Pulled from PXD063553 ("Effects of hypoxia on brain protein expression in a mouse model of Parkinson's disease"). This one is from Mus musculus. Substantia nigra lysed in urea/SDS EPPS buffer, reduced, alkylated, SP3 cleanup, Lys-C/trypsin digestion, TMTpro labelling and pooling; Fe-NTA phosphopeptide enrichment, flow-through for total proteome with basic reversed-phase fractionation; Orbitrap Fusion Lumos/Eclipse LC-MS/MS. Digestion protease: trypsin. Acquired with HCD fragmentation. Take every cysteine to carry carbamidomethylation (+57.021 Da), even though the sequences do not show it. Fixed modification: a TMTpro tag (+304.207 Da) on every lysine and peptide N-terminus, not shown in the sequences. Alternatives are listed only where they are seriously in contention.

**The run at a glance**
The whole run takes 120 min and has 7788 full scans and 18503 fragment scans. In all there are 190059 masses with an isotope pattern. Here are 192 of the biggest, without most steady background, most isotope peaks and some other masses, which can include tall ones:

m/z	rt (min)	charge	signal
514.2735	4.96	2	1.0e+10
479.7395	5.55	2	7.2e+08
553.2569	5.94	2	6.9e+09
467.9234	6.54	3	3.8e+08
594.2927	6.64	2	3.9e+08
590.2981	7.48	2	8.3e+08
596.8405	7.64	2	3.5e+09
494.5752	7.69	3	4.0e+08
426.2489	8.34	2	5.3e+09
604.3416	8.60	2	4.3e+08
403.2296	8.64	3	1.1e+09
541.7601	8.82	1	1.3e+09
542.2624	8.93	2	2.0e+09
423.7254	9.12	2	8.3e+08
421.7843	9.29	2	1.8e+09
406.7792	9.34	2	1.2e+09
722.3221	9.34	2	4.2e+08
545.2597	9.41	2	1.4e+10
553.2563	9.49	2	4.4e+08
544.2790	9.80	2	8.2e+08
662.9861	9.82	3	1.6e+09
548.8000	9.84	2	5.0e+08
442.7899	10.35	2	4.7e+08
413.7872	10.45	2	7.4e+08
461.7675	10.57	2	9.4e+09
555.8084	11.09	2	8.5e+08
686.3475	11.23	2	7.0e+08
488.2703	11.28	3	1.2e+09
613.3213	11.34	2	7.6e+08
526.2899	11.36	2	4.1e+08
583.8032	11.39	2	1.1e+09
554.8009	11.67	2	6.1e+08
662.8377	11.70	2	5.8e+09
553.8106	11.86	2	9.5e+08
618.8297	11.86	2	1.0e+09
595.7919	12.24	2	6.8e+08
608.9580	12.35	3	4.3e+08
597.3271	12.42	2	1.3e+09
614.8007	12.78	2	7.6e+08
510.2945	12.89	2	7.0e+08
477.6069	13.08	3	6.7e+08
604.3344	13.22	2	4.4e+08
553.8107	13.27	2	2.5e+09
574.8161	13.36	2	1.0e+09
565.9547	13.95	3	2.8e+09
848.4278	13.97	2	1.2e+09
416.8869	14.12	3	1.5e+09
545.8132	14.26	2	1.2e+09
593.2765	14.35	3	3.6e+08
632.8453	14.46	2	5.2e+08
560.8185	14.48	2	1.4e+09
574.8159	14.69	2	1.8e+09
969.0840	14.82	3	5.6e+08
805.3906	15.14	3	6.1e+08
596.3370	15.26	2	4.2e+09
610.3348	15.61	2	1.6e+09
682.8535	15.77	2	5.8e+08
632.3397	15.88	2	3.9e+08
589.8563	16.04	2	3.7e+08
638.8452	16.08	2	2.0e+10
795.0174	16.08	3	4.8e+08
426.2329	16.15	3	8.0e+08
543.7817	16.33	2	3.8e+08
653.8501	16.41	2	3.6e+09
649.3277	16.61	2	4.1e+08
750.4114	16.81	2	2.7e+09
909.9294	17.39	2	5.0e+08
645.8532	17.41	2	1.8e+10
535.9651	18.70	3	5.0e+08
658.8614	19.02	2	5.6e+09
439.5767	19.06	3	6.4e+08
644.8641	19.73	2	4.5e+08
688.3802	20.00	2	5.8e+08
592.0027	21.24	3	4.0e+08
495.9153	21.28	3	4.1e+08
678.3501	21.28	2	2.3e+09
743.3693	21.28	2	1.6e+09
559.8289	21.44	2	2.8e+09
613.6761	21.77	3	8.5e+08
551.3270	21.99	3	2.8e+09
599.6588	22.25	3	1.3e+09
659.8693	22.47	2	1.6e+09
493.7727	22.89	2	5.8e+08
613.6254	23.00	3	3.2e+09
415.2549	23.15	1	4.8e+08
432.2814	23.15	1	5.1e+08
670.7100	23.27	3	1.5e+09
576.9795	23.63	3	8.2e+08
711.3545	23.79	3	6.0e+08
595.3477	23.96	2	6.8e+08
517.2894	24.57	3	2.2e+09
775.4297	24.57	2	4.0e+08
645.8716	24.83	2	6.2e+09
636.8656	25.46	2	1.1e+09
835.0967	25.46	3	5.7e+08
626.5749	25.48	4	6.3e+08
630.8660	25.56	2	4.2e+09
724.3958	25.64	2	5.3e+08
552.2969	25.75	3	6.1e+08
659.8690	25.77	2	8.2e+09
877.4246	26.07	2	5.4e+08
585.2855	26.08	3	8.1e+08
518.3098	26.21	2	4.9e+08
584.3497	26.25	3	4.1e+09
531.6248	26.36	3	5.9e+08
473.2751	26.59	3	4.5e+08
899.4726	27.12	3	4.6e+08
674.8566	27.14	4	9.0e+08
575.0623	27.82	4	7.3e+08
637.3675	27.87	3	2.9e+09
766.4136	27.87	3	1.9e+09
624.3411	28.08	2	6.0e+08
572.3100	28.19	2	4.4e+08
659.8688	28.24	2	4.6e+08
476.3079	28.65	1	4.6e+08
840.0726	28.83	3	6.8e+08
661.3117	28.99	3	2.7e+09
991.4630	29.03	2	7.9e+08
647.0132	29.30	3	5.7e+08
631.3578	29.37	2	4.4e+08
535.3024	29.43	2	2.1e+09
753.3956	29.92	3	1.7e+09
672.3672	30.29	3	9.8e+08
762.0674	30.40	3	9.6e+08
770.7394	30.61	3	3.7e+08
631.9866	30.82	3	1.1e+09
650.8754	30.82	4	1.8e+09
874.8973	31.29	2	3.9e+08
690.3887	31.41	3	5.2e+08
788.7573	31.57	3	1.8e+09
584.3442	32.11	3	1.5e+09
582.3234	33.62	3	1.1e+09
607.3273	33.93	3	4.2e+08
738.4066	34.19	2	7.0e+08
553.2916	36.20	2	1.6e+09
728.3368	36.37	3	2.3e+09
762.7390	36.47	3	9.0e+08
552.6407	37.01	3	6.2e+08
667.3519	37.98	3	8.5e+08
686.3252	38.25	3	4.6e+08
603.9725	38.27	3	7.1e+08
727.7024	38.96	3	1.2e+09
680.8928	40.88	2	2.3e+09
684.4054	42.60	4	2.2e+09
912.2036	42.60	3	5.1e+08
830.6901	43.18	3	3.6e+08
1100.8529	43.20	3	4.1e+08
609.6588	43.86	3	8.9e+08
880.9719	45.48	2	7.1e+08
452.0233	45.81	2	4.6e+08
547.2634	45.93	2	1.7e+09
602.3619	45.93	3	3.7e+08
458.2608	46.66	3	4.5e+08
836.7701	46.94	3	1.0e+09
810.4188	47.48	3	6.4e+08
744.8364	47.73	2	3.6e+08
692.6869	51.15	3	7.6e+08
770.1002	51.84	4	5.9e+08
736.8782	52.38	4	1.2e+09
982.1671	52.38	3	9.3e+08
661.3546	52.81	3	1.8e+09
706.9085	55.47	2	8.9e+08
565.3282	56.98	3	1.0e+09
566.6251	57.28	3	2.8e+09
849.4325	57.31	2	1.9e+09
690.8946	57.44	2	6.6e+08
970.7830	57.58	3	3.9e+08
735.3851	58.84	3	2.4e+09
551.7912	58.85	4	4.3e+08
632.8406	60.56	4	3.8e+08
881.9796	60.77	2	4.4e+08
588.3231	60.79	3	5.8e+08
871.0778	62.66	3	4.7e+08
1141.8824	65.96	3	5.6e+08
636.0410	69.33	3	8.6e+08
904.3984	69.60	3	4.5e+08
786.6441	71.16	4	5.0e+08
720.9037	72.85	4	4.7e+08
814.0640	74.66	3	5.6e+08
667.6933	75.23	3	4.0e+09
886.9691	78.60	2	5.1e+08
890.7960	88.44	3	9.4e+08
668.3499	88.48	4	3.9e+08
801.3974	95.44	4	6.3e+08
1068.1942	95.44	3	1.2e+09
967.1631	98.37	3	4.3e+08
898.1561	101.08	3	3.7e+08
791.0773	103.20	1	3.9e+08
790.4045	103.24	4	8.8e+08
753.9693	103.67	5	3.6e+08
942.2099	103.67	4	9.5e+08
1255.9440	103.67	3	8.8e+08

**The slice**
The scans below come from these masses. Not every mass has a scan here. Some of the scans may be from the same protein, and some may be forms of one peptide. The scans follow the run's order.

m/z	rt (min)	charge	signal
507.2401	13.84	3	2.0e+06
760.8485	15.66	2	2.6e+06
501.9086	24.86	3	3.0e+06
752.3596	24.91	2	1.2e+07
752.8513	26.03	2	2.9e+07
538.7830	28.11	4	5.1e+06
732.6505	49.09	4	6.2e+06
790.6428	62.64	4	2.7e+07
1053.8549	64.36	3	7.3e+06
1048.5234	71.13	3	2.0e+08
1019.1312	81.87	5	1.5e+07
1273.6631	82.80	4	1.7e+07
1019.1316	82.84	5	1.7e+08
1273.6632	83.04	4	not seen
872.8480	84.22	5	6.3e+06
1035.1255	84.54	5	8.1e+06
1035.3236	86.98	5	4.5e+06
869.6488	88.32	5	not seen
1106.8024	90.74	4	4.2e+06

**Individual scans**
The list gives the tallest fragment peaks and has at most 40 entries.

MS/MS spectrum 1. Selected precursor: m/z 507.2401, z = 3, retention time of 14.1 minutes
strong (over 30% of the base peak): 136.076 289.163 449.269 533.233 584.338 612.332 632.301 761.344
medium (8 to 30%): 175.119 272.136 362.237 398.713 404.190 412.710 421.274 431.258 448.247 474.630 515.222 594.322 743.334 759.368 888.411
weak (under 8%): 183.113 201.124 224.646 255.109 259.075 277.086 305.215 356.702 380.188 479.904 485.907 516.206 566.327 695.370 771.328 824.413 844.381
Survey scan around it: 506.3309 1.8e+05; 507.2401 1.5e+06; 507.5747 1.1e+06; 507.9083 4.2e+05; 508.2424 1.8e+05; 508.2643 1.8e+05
What each peak is: 136.08 -> immonium Y, 175.12 -> y1, 259.08 -> int. M[+15.9949]E-H2O, 272.14 -> y2-NH3, 277.09 -> int. M[+15.9949]E, 289.16 -> y2, 305.22 -> cleaved tag, 362.24 -> b1, 404.19 -> y3, 421.27 -> a2, 431.26 -> b2-H2O, 449.27 -> b2, 485.91 -> precursor-CH4SO 3+, 515.22 -> y4-H2O, 516.21 -> y4-NH3, 533.23 -> y4, 584.34 -> a3, 594.32 -> b3-H2O, 612.33 -> b3, 632.30 -> y5, 695.37 -> b4-CH4SO, 743.33 -> y6-H2O, 759.37 -> b4, 761.34 -> y6, 824.41 -> b5-CH4SO, 844.38 -> y7-CH4SO, 888.41 -> b5
Plausible peptides:
  GSYM[+15.9949]EVEDNR | near certain
From: Aquaporin-4 (Aqp4, P55088)

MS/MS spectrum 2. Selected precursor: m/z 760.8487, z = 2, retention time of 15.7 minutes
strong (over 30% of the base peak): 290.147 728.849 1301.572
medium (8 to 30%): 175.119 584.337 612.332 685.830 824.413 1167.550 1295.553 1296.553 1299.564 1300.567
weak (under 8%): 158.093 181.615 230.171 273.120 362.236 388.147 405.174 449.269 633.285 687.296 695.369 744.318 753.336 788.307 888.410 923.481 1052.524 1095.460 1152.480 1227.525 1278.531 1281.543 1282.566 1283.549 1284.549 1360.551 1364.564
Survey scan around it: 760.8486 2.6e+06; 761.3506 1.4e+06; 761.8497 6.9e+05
Relative to scan 1, the neutral mass is about 0.98 Da heavier. Recurring here: that scan's b1, b2, b3, b5 and y1. Moved by the same mass: that scan's y2 to 290.15, y3 to 405.17, y5 to 633.29.
What each peak is: 158.09 -> y1-NH3, 175.12 -> y1, 273.12 -> y2-NH3, 290.15 -> y2, 362.24 -> b1, 388.15 -> y3-NH3, 405.17 -> y3, 449.27 -> b2, 584.34 -> a3, 612.33 -> b3, 633.29 -> y5, 695.37 -> b4-CH4SO, 728.85 -> precursor-CH4SO 2+, 744.32 -> y6-H2O, 824.41 -> b5-CH4SO, 888.41 -> b5, 923.48 -> b6-CH4SO, 1052.52 -> b7-CH4SO, 1095.46 -> y9-CH4SO, 1167.55 -> b8-CH4SO
Plausible peptides:
  GSYM[+15.9949]EVEDN[+0.9840]R | near certain
From: Aquaporin-4 (Aqp4, P55088)

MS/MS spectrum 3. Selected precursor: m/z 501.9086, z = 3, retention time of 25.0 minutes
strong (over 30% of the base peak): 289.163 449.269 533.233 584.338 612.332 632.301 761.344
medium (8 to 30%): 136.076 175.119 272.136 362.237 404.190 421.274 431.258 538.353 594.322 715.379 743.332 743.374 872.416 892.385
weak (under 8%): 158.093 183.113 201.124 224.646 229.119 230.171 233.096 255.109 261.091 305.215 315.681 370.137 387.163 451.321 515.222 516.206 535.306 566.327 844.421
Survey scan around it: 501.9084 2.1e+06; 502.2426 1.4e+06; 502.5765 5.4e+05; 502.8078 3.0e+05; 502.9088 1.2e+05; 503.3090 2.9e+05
Against scan 1, the neutral mass is about 15.99 Da lighter. The peaks in common include that scan's b2, b3, y1, y2, y3, y4, y5 and y6. Moved by the same mass: scan 1's b4 to 743.37, b5 to 872.42.
What each peak is: 136.08 -> immonium Y, 158.09 -> y1-NH3, 175.12 -> y1, 201.12 -> int. EV-CO, 229.12 -> int. EV, 233.10 -> int. ME-CO, 261.09 -> int. ME, 272.14 -> y2-NH3, 289.16 -> y2, 305.22 -> cleaved tag, 362.24 -> b1, 387.16 -> y3-NH3, 404.19 -> y3, 421.27 -> a2, 431.26 -> b2-H2O, 449.27 -> b2, 515.22 -> y4-H2O, 516.21 -> y4-NH3, 533.23 -> y4, 584.34 -> a3, 594.32 -> b3-H2O, 612.33 -> b3, 632.30 -> y5, 715.38 -> a4, 743.33 -> y6-H2O, 743.37 -> b4, 761.34 -> y6, 844.42 -> a5, 872.42 -> b5, 892.39 -> y7
Plausible peptides:
  GSYMEVEDNR | near certain
From: Aquaporin-4 (Aqp4, P55088)

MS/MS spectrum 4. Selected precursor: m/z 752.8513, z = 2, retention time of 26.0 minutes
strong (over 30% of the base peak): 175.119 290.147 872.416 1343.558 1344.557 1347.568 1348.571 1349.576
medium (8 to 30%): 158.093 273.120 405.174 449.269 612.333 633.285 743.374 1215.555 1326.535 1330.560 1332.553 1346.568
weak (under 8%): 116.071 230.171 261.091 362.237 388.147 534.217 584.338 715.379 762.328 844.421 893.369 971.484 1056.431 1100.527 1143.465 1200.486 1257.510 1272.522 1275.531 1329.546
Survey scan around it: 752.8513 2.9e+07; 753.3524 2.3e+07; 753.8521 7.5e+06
Relative to scan 3, this peptide measures about 0.98 Da heavier. The peaks in common include that scan's b1, b2, b3, b4, b5 and y1. Shifted by that mass: scan 3's y2 to 290.15, y3 to 405.17, y4 to 534.22, y5 to 633.29, y6 to 762.33.
What each peak is: 158.09 -> y1-NH3, 175.12 -> y1, 261.09 -> int. ME, 273.12 -> y2-NH3, 290.15 -> y2, 362.24 -> b1, 388.15 -> y3-NH3, 405.17 -> y3, 449.27 -> b2, 534.22 -> y4, 584.34 -> a3, 612.33 -> b3, 633.29 -> y5, 715.38 -> a4, 743.37 -> b4, 762.33 -> y6, 844.42 -> a5, 872.42 -> b5, 893.37 -> y7, 971.48 -> b6, 1056.43 -> y8, 1100.53 -> b7, 1143.47 -> y9, 1215.56 -> b8
Plausible peptides:
  GSYMEVEDN[+0.9840]R | near certain
From: Aquaporin-4 (Aqp4, P55088)

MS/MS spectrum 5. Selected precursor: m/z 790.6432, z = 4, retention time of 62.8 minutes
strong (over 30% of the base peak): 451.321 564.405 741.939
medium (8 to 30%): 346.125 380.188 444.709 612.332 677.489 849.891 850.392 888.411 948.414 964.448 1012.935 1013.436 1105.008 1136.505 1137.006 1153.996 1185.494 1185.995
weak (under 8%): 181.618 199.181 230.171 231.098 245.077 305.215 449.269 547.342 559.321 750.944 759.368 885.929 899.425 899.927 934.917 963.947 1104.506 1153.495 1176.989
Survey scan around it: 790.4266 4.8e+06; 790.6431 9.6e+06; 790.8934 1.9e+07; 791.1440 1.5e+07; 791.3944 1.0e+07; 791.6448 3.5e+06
Against scan 1, the neutral mass is about 1639.85 Da heavier. Shared peaks include scan 1's b2, b3, b4 and b5.
What each peak is: 231.10 -> int. ET, 245.08 -> int. ED, 305.22 -> cleaved tag, 346.13 -> int. TED, 449.27 -> b2, 451.32 -> y1, 564.41 -> y2, 612.33 -> b3, 677.49 -> y3, 759.37 -> b4, 849.89 -> b12-H3PO4 2+, 850.39 -> b12-H3PO4 2+ 13C, 888.41 -> b5, 899.43 -> b13-H3PO4 2+, 899.93 -> b13-H3PO4 2+ 13C, 948.41 -> b13 2+, 963.95 -> b14-H3PO4 2+, 964.45 -> b14-H3PO4 2+ 13C, 1012.94 -> b14 2+, 1013.44 -> b14 2+ 13C, 1136.51 -> b17-H3PO4 2+, 1137.01 -> b17-H3PO4 2+ 13C, 1176.99 -> b17-NH3 2+, 1185.49 -> b17 2+, 1186.00 -> b17 2+ 13C
Plausible peptides:
  GSYM[+15.9949]EVEDNRS[+79.9663]QVETEDLILK | near certain
From: Aquaporin-4 (Aqp4, P55088)

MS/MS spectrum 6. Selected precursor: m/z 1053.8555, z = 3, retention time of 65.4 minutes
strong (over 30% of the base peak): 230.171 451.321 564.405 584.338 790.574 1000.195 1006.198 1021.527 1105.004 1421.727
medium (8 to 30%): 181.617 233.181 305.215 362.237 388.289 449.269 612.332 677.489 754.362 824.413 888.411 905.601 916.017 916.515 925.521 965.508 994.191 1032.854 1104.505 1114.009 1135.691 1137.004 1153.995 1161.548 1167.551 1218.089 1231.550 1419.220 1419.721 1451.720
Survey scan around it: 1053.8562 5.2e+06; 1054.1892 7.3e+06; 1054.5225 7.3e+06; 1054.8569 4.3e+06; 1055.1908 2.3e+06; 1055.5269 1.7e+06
Same neutral mass as scan 5, in a different charge state, but 3 min later. The peaks in common include that scan's b2, b3, b5, y1, y2 and y3.
What each peak is: 305.22 -> cleaved tag, 362.24 -> b1, 449.27 -> b2, 451.32 -> y1, 564.41 -> y2, 584.34 -> a3, 612.33 -> b3, 677.49 -> y3, 790.57 -> y4, 824.41 -> b5-CH4SO, 888.41 -> b5, 905.60 -> y5, 916.02 -> y13-H3PO4 2+, 1135.69 -> y7, 1167.55 -> b8-CH4SO, 1231.55 -> b8
Plausible peptides:
  GSYM[+15.9949]EVEDNRS[+79.9663]QVETEDLILK | very likely
From: Aquaporin-4 (Aqp4, P55088)

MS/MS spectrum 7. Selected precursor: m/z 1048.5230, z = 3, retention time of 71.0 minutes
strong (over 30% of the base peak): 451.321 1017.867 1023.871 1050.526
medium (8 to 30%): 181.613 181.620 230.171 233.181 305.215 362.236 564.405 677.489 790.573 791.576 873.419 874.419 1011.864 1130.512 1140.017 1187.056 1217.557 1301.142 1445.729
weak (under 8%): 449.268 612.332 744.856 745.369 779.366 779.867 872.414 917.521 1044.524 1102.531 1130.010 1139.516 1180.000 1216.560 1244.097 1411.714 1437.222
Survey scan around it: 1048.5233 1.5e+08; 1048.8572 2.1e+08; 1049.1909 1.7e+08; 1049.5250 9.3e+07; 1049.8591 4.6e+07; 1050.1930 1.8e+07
What each peak is: 305.22 -> cleaved tag, 362.24 -> b1, 449.27 -> b2, 451.32 -> y1, 564.41 -> y2, 612.33 -> b3, 677.49 -> y3, 790.57 -> y4, 872.41 -> b5
Plausible peptides:
  GSYMEVEDNRS[+79.9663]QVETEDLILK | toss-up
  GSYMEVEDNRSQVET[+79.9663]EDLILK | toss-up
From: Aquaporin-4 (Aqp4, P55088)

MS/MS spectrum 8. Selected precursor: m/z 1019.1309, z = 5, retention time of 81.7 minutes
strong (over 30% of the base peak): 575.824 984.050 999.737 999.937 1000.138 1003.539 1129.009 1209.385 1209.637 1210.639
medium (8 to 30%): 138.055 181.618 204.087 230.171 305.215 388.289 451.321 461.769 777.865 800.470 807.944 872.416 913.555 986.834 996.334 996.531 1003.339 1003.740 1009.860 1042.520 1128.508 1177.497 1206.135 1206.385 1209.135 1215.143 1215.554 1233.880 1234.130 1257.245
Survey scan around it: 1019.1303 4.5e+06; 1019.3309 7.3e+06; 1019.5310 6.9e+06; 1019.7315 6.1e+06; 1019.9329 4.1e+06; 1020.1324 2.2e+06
What each peak is: 305.22 -> cleaved tag, 451.32 -> y1, 461.77 -> y5 2+, 575.82 -> y7 2+, 777.87 -> b11-H3PO4 2+, 800.47 -> y16 3+, 807.94 -> y11 2+, 872.42 -> b5, 913.56 -> y19 3+, 984.05 -> y15 2+, 1042.52 -> b21 3+, 1128.51 -> b17-H3PO4 2+, 1129.01 -> b17-H3PO4 2+ 13C, 1177.50 -> b17 2+, 1215.55 -> b8
Plausible peptides:
  GSYMEVEDNRS[+79.9663]QVETEDLILKPGVVHVIDIDRGEEK | likely
  GSYMEVEDNRSQVET[+79.9663]EDLILKPGVVHVIDIDRGEEK | long shot
From: Aquaporin-4 (Aqp4, P55088)

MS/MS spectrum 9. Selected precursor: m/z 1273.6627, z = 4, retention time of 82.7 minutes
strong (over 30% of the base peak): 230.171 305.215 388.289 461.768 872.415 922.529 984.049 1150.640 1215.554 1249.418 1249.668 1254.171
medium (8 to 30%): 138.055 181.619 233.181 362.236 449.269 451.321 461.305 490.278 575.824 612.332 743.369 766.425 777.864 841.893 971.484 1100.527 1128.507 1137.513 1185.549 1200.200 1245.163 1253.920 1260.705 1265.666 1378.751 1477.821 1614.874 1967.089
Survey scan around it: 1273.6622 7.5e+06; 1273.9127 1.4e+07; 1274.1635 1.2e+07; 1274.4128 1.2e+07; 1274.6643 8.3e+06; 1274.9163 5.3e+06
Relative to scan 6, the neutral mass is about 1932.08 Da heavier. Recurring here: that scan's b1, b2, b3 and y1.
What each peak is: 305.22 -> cleaved tag, 362.24 -> b1, 449.27 -> b2, 451.32 -> y1, 461.77 -> y5 2+, 490.28 -> int. PGVVH, 575.82 -> y7 2+, 612.33 -> b3, 743.37 -> b4, 766.43 -> y4, 777.86 -> b11-H3PO4 2+, 841.89 -> b12-H3PO4 2+, 872.42 -> b5, 922.53 -> y5, 971.48 -> b6, 984.05 -> y15 2+, 1100.53 -> b7, 1128.51 -> b17-H3PO4 2+, 1150.64 -> y7, 1200.20 -> y16 2+, 1215.55 -> b8, 1265.67 -> y8, 1378.75 -> y9, 1477.82 -> y10, 1614.87 -> y11, 1967.09 -> y15
Plausible peptides:
  GSYMEVEDNRS[+79.9663]QVETEDLILKPGVVHVIDIDRGEEK | near certain
From: Aquaporin-4 (Aqp4, P55088)

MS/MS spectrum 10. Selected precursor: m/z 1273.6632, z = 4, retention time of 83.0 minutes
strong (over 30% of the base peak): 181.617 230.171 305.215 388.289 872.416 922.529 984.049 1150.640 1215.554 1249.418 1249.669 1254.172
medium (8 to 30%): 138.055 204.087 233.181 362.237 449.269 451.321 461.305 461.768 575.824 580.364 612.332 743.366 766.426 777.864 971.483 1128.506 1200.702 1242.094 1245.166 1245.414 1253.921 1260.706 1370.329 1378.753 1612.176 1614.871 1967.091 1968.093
Same precursor as scan 9 and at about the same time. Recurring here: that scan's y5, y5 2+, y7, y7 2+, y9, y11, y15 and y15 2+.
What each peak is: 305.22 -> cleaved tag, 362.24 -> b1, 449.27 -> b2, 451.32 -> y1, 461.77 -> y5 2+, 575.82 -> y7 2+, 580.36 -> y2, 612.33 -> b3, 743.37 -> b4, 766.43 -> y4, 777.86 -> b11-H3PO4 2+, 872.42 -> b5, 922.53 -> y5, 971.48 -> b6, 984.05 -> y15 2+, 1128.51 -> b17-H3PO4 2+, 1150.64 -> y7, 1215.55 -> b8, 1378.75 -> y9, 1614.87 -> y11, 1967.09 -> y15, 1968.09 -> y15 13C
Plausible peptides:
  GSYMEVEDNRS[+79.9663]QVETEDLILKPGVVHVIDIDRGEEK | very likely
  GSYMEVEDNRSQVET[+79.9663]EDLILKPGVVHVIDIDRGEEK | long shot
From: Aquaporin-4 (Aqp4, P55088)

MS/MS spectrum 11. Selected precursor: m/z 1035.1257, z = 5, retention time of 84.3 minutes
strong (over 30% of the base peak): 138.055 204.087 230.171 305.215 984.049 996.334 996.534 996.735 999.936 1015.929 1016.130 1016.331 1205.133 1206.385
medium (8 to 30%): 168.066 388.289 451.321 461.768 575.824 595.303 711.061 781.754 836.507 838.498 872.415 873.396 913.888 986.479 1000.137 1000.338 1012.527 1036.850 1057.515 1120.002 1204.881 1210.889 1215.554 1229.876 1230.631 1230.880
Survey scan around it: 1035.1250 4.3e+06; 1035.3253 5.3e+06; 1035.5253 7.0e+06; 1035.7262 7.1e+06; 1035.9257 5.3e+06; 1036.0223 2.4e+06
Relative to scan 10, this peptide measures about 79.97 Da heavier. Shared peaks include that scan's b5, b8, y1, y5 2+, y7 2+ and y15 2+.
What each peak is: 305.22 -> cleaved tag, 451.32 -> y1, 461.77 -> y5 2+, 575.82 -> y7 2+, 872.42 -> b5, 984.05 -> y15 2+, 1215.55 -> b8
Plausible peptides:
  GSYMEVEDNRS[+79.9663]QVET[+79.9663]EDLILKPGVVHVIDIDRGEEK | toss-up
From: Aquaporin-4 (Aqp4, P55088), if the peptide is right

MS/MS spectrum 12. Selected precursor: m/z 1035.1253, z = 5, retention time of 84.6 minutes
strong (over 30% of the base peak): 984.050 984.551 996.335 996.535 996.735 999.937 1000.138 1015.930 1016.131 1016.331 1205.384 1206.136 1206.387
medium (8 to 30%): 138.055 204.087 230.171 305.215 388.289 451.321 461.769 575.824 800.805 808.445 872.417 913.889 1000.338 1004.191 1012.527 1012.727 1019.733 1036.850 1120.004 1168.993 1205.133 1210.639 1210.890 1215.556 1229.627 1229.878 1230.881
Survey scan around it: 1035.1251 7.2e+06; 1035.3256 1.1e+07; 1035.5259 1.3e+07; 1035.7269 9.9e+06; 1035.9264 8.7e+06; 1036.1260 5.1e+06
Relative to scan 10, the neutral mass is about 79.97 Da heavier. Shared peaks include scan 10's b5, b8, y1, y5 2+, y7 2+ and y15 2+.
What each peak is: 305.22 -> cleaved tag, 451.32 -> y1, 461.77 -> y5 2+, 575.82 -> y7 2+, 872.42 -> b5, 984.05 -> y15 2+, 984.55 -> y15 2+ 13C, 1215.56 -> b8
Plausible peptides:
  GSYMEVEDNRS[+79.9663]QVET[+79.9663]EDLILKPGVVHVIDIDRGEEK | toss-up
From: Aquaporin-4 (Aqp4, P55088), if the peptide is right

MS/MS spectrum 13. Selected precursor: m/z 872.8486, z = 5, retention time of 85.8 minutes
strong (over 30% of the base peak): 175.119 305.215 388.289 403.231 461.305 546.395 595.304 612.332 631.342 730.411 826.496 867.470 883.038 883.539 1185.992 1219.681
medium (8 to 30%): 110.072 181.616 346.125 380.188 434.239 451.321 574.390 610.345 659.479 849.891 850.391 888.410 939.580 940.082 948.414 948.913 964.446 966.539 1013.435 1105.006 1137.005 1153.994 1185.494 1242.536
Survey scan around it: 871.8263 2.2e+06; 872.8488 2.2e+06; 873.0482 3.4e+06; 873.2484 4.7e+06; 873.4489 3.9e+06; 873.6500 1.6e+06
Compared with scan 5, this peptide measures about 1200.66 Da heavier. Recurring here: scan 5's b3, b5, b13 2+ and b17 2+.
What each peak is: 110.07 -> immonium H, 175.12 -> y1, 305.22 -> cleaved tag, 346.13 -> int. TED, 403.23 -> y3, 434.24 -> y7 2+, 546.40 -> int. LK, 610.35 -> y11 2+, 612.33 -> b3, 631.34 -> y5, 659.48 -> int. ILK, 730.41 -> y6, 826.50 -> y12 2+, 849.89 -> b12-H3PO4 2+, 850.39 -> b12-H3PO4 2+ 13C, 867.47 -> y7, 883.04 -> y13 2+, 883.54 -> y13 2+ 13C, 888.41 -> b5, 939.58 -> y14 2+, 940.08 -> y14 2+ 13C, 948.41 -> b13 2+, 948.91 -> b13 2+ 13C, 966.54 -> y8, 1185.49 -> b17 2+, 1185.99 -> b17 2+ 13C, 1219.68 -> y11
Plausible peptides:
  GSYM[+15.9949]EVEDNRS[+79.9663]QVETEDLILKPGVVHVIDIDR | very likely
From: Aquaporin-4 (Aqp4, P55088)

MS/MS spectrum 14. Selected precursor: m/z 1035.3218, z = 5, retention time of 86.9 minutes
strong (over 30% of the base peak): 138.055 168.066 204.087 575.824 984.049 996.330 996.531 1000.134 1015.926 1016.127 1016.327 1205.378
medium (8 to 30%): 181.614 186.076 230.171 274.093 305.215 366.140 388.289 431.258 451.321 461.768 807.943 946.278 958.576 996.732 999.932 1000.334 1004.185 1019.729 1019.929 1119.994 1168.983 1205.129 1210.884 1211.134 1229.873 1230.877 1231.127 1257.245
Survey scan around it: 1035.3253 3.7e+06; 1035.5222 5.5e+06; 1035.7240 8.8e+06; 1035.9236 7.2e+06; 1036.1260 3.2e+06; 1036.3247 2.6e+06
What each peak is: 305.22 -> cleaved tag, 431.26 -> b2-H3PO4, 451.32 -> y1, 461.77 -> y5 2+, 575.82 -> y7 2+, 807.94 -> y11 2+, 984.05 -> y15 2+, 1168.98 -> b17-H3PO4 2+
Plausible peptides:
  GS[+79.9663]YMEVEDN[+0.9840]RS[+79.9663]QVETEDLILKPGVVHVIDIDRGEEK | toss-up
  GS[+79.9663]YMEVEDNRS[+79.9663]Q[+0.9840]VETEDLILKPGVVHVIDIDRGEEK | long shot
From: Aquaporin-4 (Aqp4, P55088), if the peptide is right

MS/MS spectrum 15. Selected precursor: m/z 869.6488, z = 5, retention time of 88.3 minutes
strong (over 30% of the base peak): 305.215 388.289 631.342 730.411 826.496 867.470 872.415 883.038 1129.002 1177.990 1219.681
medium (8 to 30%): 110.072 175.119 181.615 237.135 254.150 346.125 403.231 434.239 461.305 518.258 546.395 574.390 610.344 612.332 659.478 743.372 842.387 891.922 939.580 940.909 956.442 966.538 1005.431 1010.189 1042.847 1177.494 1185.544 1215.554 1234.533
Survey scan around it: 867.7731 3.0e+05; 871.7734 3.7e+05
Compared with scan 13, the neutral mass is about 16.00 Da lighter. Shared peaks include scan 13's y7, y7 2+, y8, y11, y11 2+, y12 2+, y13 2+ and y14 2+. Moved by the same mass, divided by the ion's charge: scan 13's b5 to 872.42, b17 2+ to 1177.49.
What each peak is: 110.07 -> immonium H, 175.12 -> y1, 237.14 -> int. VH, 254.15 -> int. PGV, 305.22 -> cleaved tag, 346.13 -> int. TED, 403.23 -> y3, 434.24 -> y7 2+, 518.26 -> y4, 546.40 -> int. LK, 610.34 -> y11 2+, 612.33 -> b3, 631.34 -> y5, 659.48 -> int. ILK, 730.41 -> y6, 743.37 -> b4, 826.50 -> y12 2+, 867.47 -> y7, 872.42 -> b5, 883.04 -> y13 2+, 939.58 -> y14 2+, 966.54 -> y8, 1177.49 -> b17 2+, 1215.55 -> b8, 1219.68 -> y11
Plausible peptides:
  GSYMEVEDNRS[+79.9663]QVETEDLILKPGVVHVIDIDR | likely
  GSYMEVEDNRSQVET[+79.9663]EDLILKPGVVHVIDIDR | long shot
From: Aquaporin-4 (Aqp4, P55088)

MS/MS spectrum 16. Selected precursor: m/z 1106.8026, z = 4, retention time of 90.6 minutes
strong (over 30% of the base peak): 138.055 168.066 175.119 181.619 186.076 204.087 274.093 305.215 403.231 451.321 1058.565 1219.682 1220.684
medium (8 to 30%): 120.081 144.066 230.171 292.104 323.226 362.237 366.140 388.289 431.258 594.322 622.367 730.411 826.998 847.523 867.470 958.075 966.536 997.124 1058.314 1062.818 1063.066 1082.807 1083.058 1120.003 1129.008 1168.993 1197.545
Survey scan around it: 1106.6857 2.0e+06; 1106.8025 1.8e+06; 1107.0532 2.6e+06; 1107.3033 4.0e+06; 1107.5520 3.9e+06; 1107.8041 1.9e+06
Compared with scan 13, the neutral mass is about 63.97 Da heavier. Shared peaks include that scan's y1, y3, y6, y7, y8 and y11.
What each peak is: 175.12 -> y1, 305.22 -> cleaved tag, 362.24 -> b1, 403.23 -> y3, 431.26 -> b2-H3PO4, 594.32 -> b3-H3PO4, 730.41 -> y6, 867.47 -> y7, 966.54 -> y8, 1197.55 -> b8-H3PO4, 1219.68 -> y11, 1220.68 -> y11 13C
Plausible peptides:
  GS[+79.9663]YMEVEDNRS[+79.9663]QVETEDLILKPGVVHVIDIDR | toss-up
  GS[+79.9663]YMEVEDNRSQVET[+79.9663]EDLILKPGVVHVIDIDR | long shot
From: Aquaporin-4 (Aqp4, P55088)

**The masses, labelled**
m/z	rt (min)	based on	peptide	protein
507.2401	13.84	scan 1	GSYM[+15.9949]EVEDNR	Aqp4
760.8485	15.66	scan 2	GSYM[+15.9949]EVEDN[+0.9840]R	Aqp4
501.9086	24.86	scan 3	GSYMEVEDNR	Aqp4
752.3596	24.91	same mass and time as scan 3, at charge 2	GSYMEVEDNR	Aqp4
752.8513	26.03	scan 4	GSYMEVEDN[+0.9840]R	Aqp4
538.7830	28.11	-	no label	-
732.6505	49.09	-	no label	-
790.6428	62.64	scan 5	GSYM[+15.9949]EVEDNRS[+79.9663]QVETEDLILK	Aqp4
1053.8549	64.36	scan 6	GSYM[+15.9949]EVEDNRS[+79.9663]QVETEDLILK	Aqp4
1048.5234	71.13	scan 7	GSYMEVEDNRS[+79.9663]QVETEDLILK (site uncertain)	Aqp4
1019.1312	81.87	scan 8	GSYMEVEDNRS[+79.9663]QVETEDLILKPGVVHVIDIDRGEEK (site uncertain)	Aqp4
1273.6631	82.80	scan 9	GSYMEVEDNRS[+79.9663]QVETEDLILKPGVVHVIDIDRGEEK	Aqp4
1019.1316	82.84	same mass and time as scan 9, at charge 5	GSYMEVEDNRS[+79.9663]QVETEDLILKPGVVHVIDIDRGEEK	Aqp4
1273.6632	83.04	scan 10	GSYMEVEDNRS[+79.9663]QVETEDLILKPGVVHVIDIDRGEEK (site uncertain)	Aqp4
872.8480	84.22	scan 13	GSYM[+15.9949]EVEDNRS[+79.9663]QVETEDLILKPGVVHVIDIDR	Aqp4
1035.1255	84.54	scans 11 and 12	GSYMEVEDNRS[+79.9663]QVET[+79.9663]EDLILKPGVVHVIDIDRGEEK (uncertain)	Aqp4, if the peptide is right
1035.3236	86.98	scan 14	GS[+79.9663]YMEVEDN[+0.9840]RS[+79.9663]QVETEDLILKPGVVHVIDIDRGEEK (only a guess)	Aqp4, if the peptide is right
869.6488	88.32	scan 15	GSYMEVEDNRS[+79.9663]QVETEDLILKPGVVHVIDIDR (site uncertain)	Aqp4
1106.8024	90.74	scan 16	GS[+79.9663]YMEVEDNRS[+79.9663]QVETEDLILKPGVVHVIDIDR (site uncertain)	Aqp4

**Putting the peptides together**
- Scans 1, 2, 3, 4, 5, 6, 7, 8, 9, 10, 13, 15 and 16: 4 peptides of Aquaporin-4 (Aqp4, P55088). These scans cover residues 275-310 of its 323 residues. Scans 11, 12 and 14 may belong here too.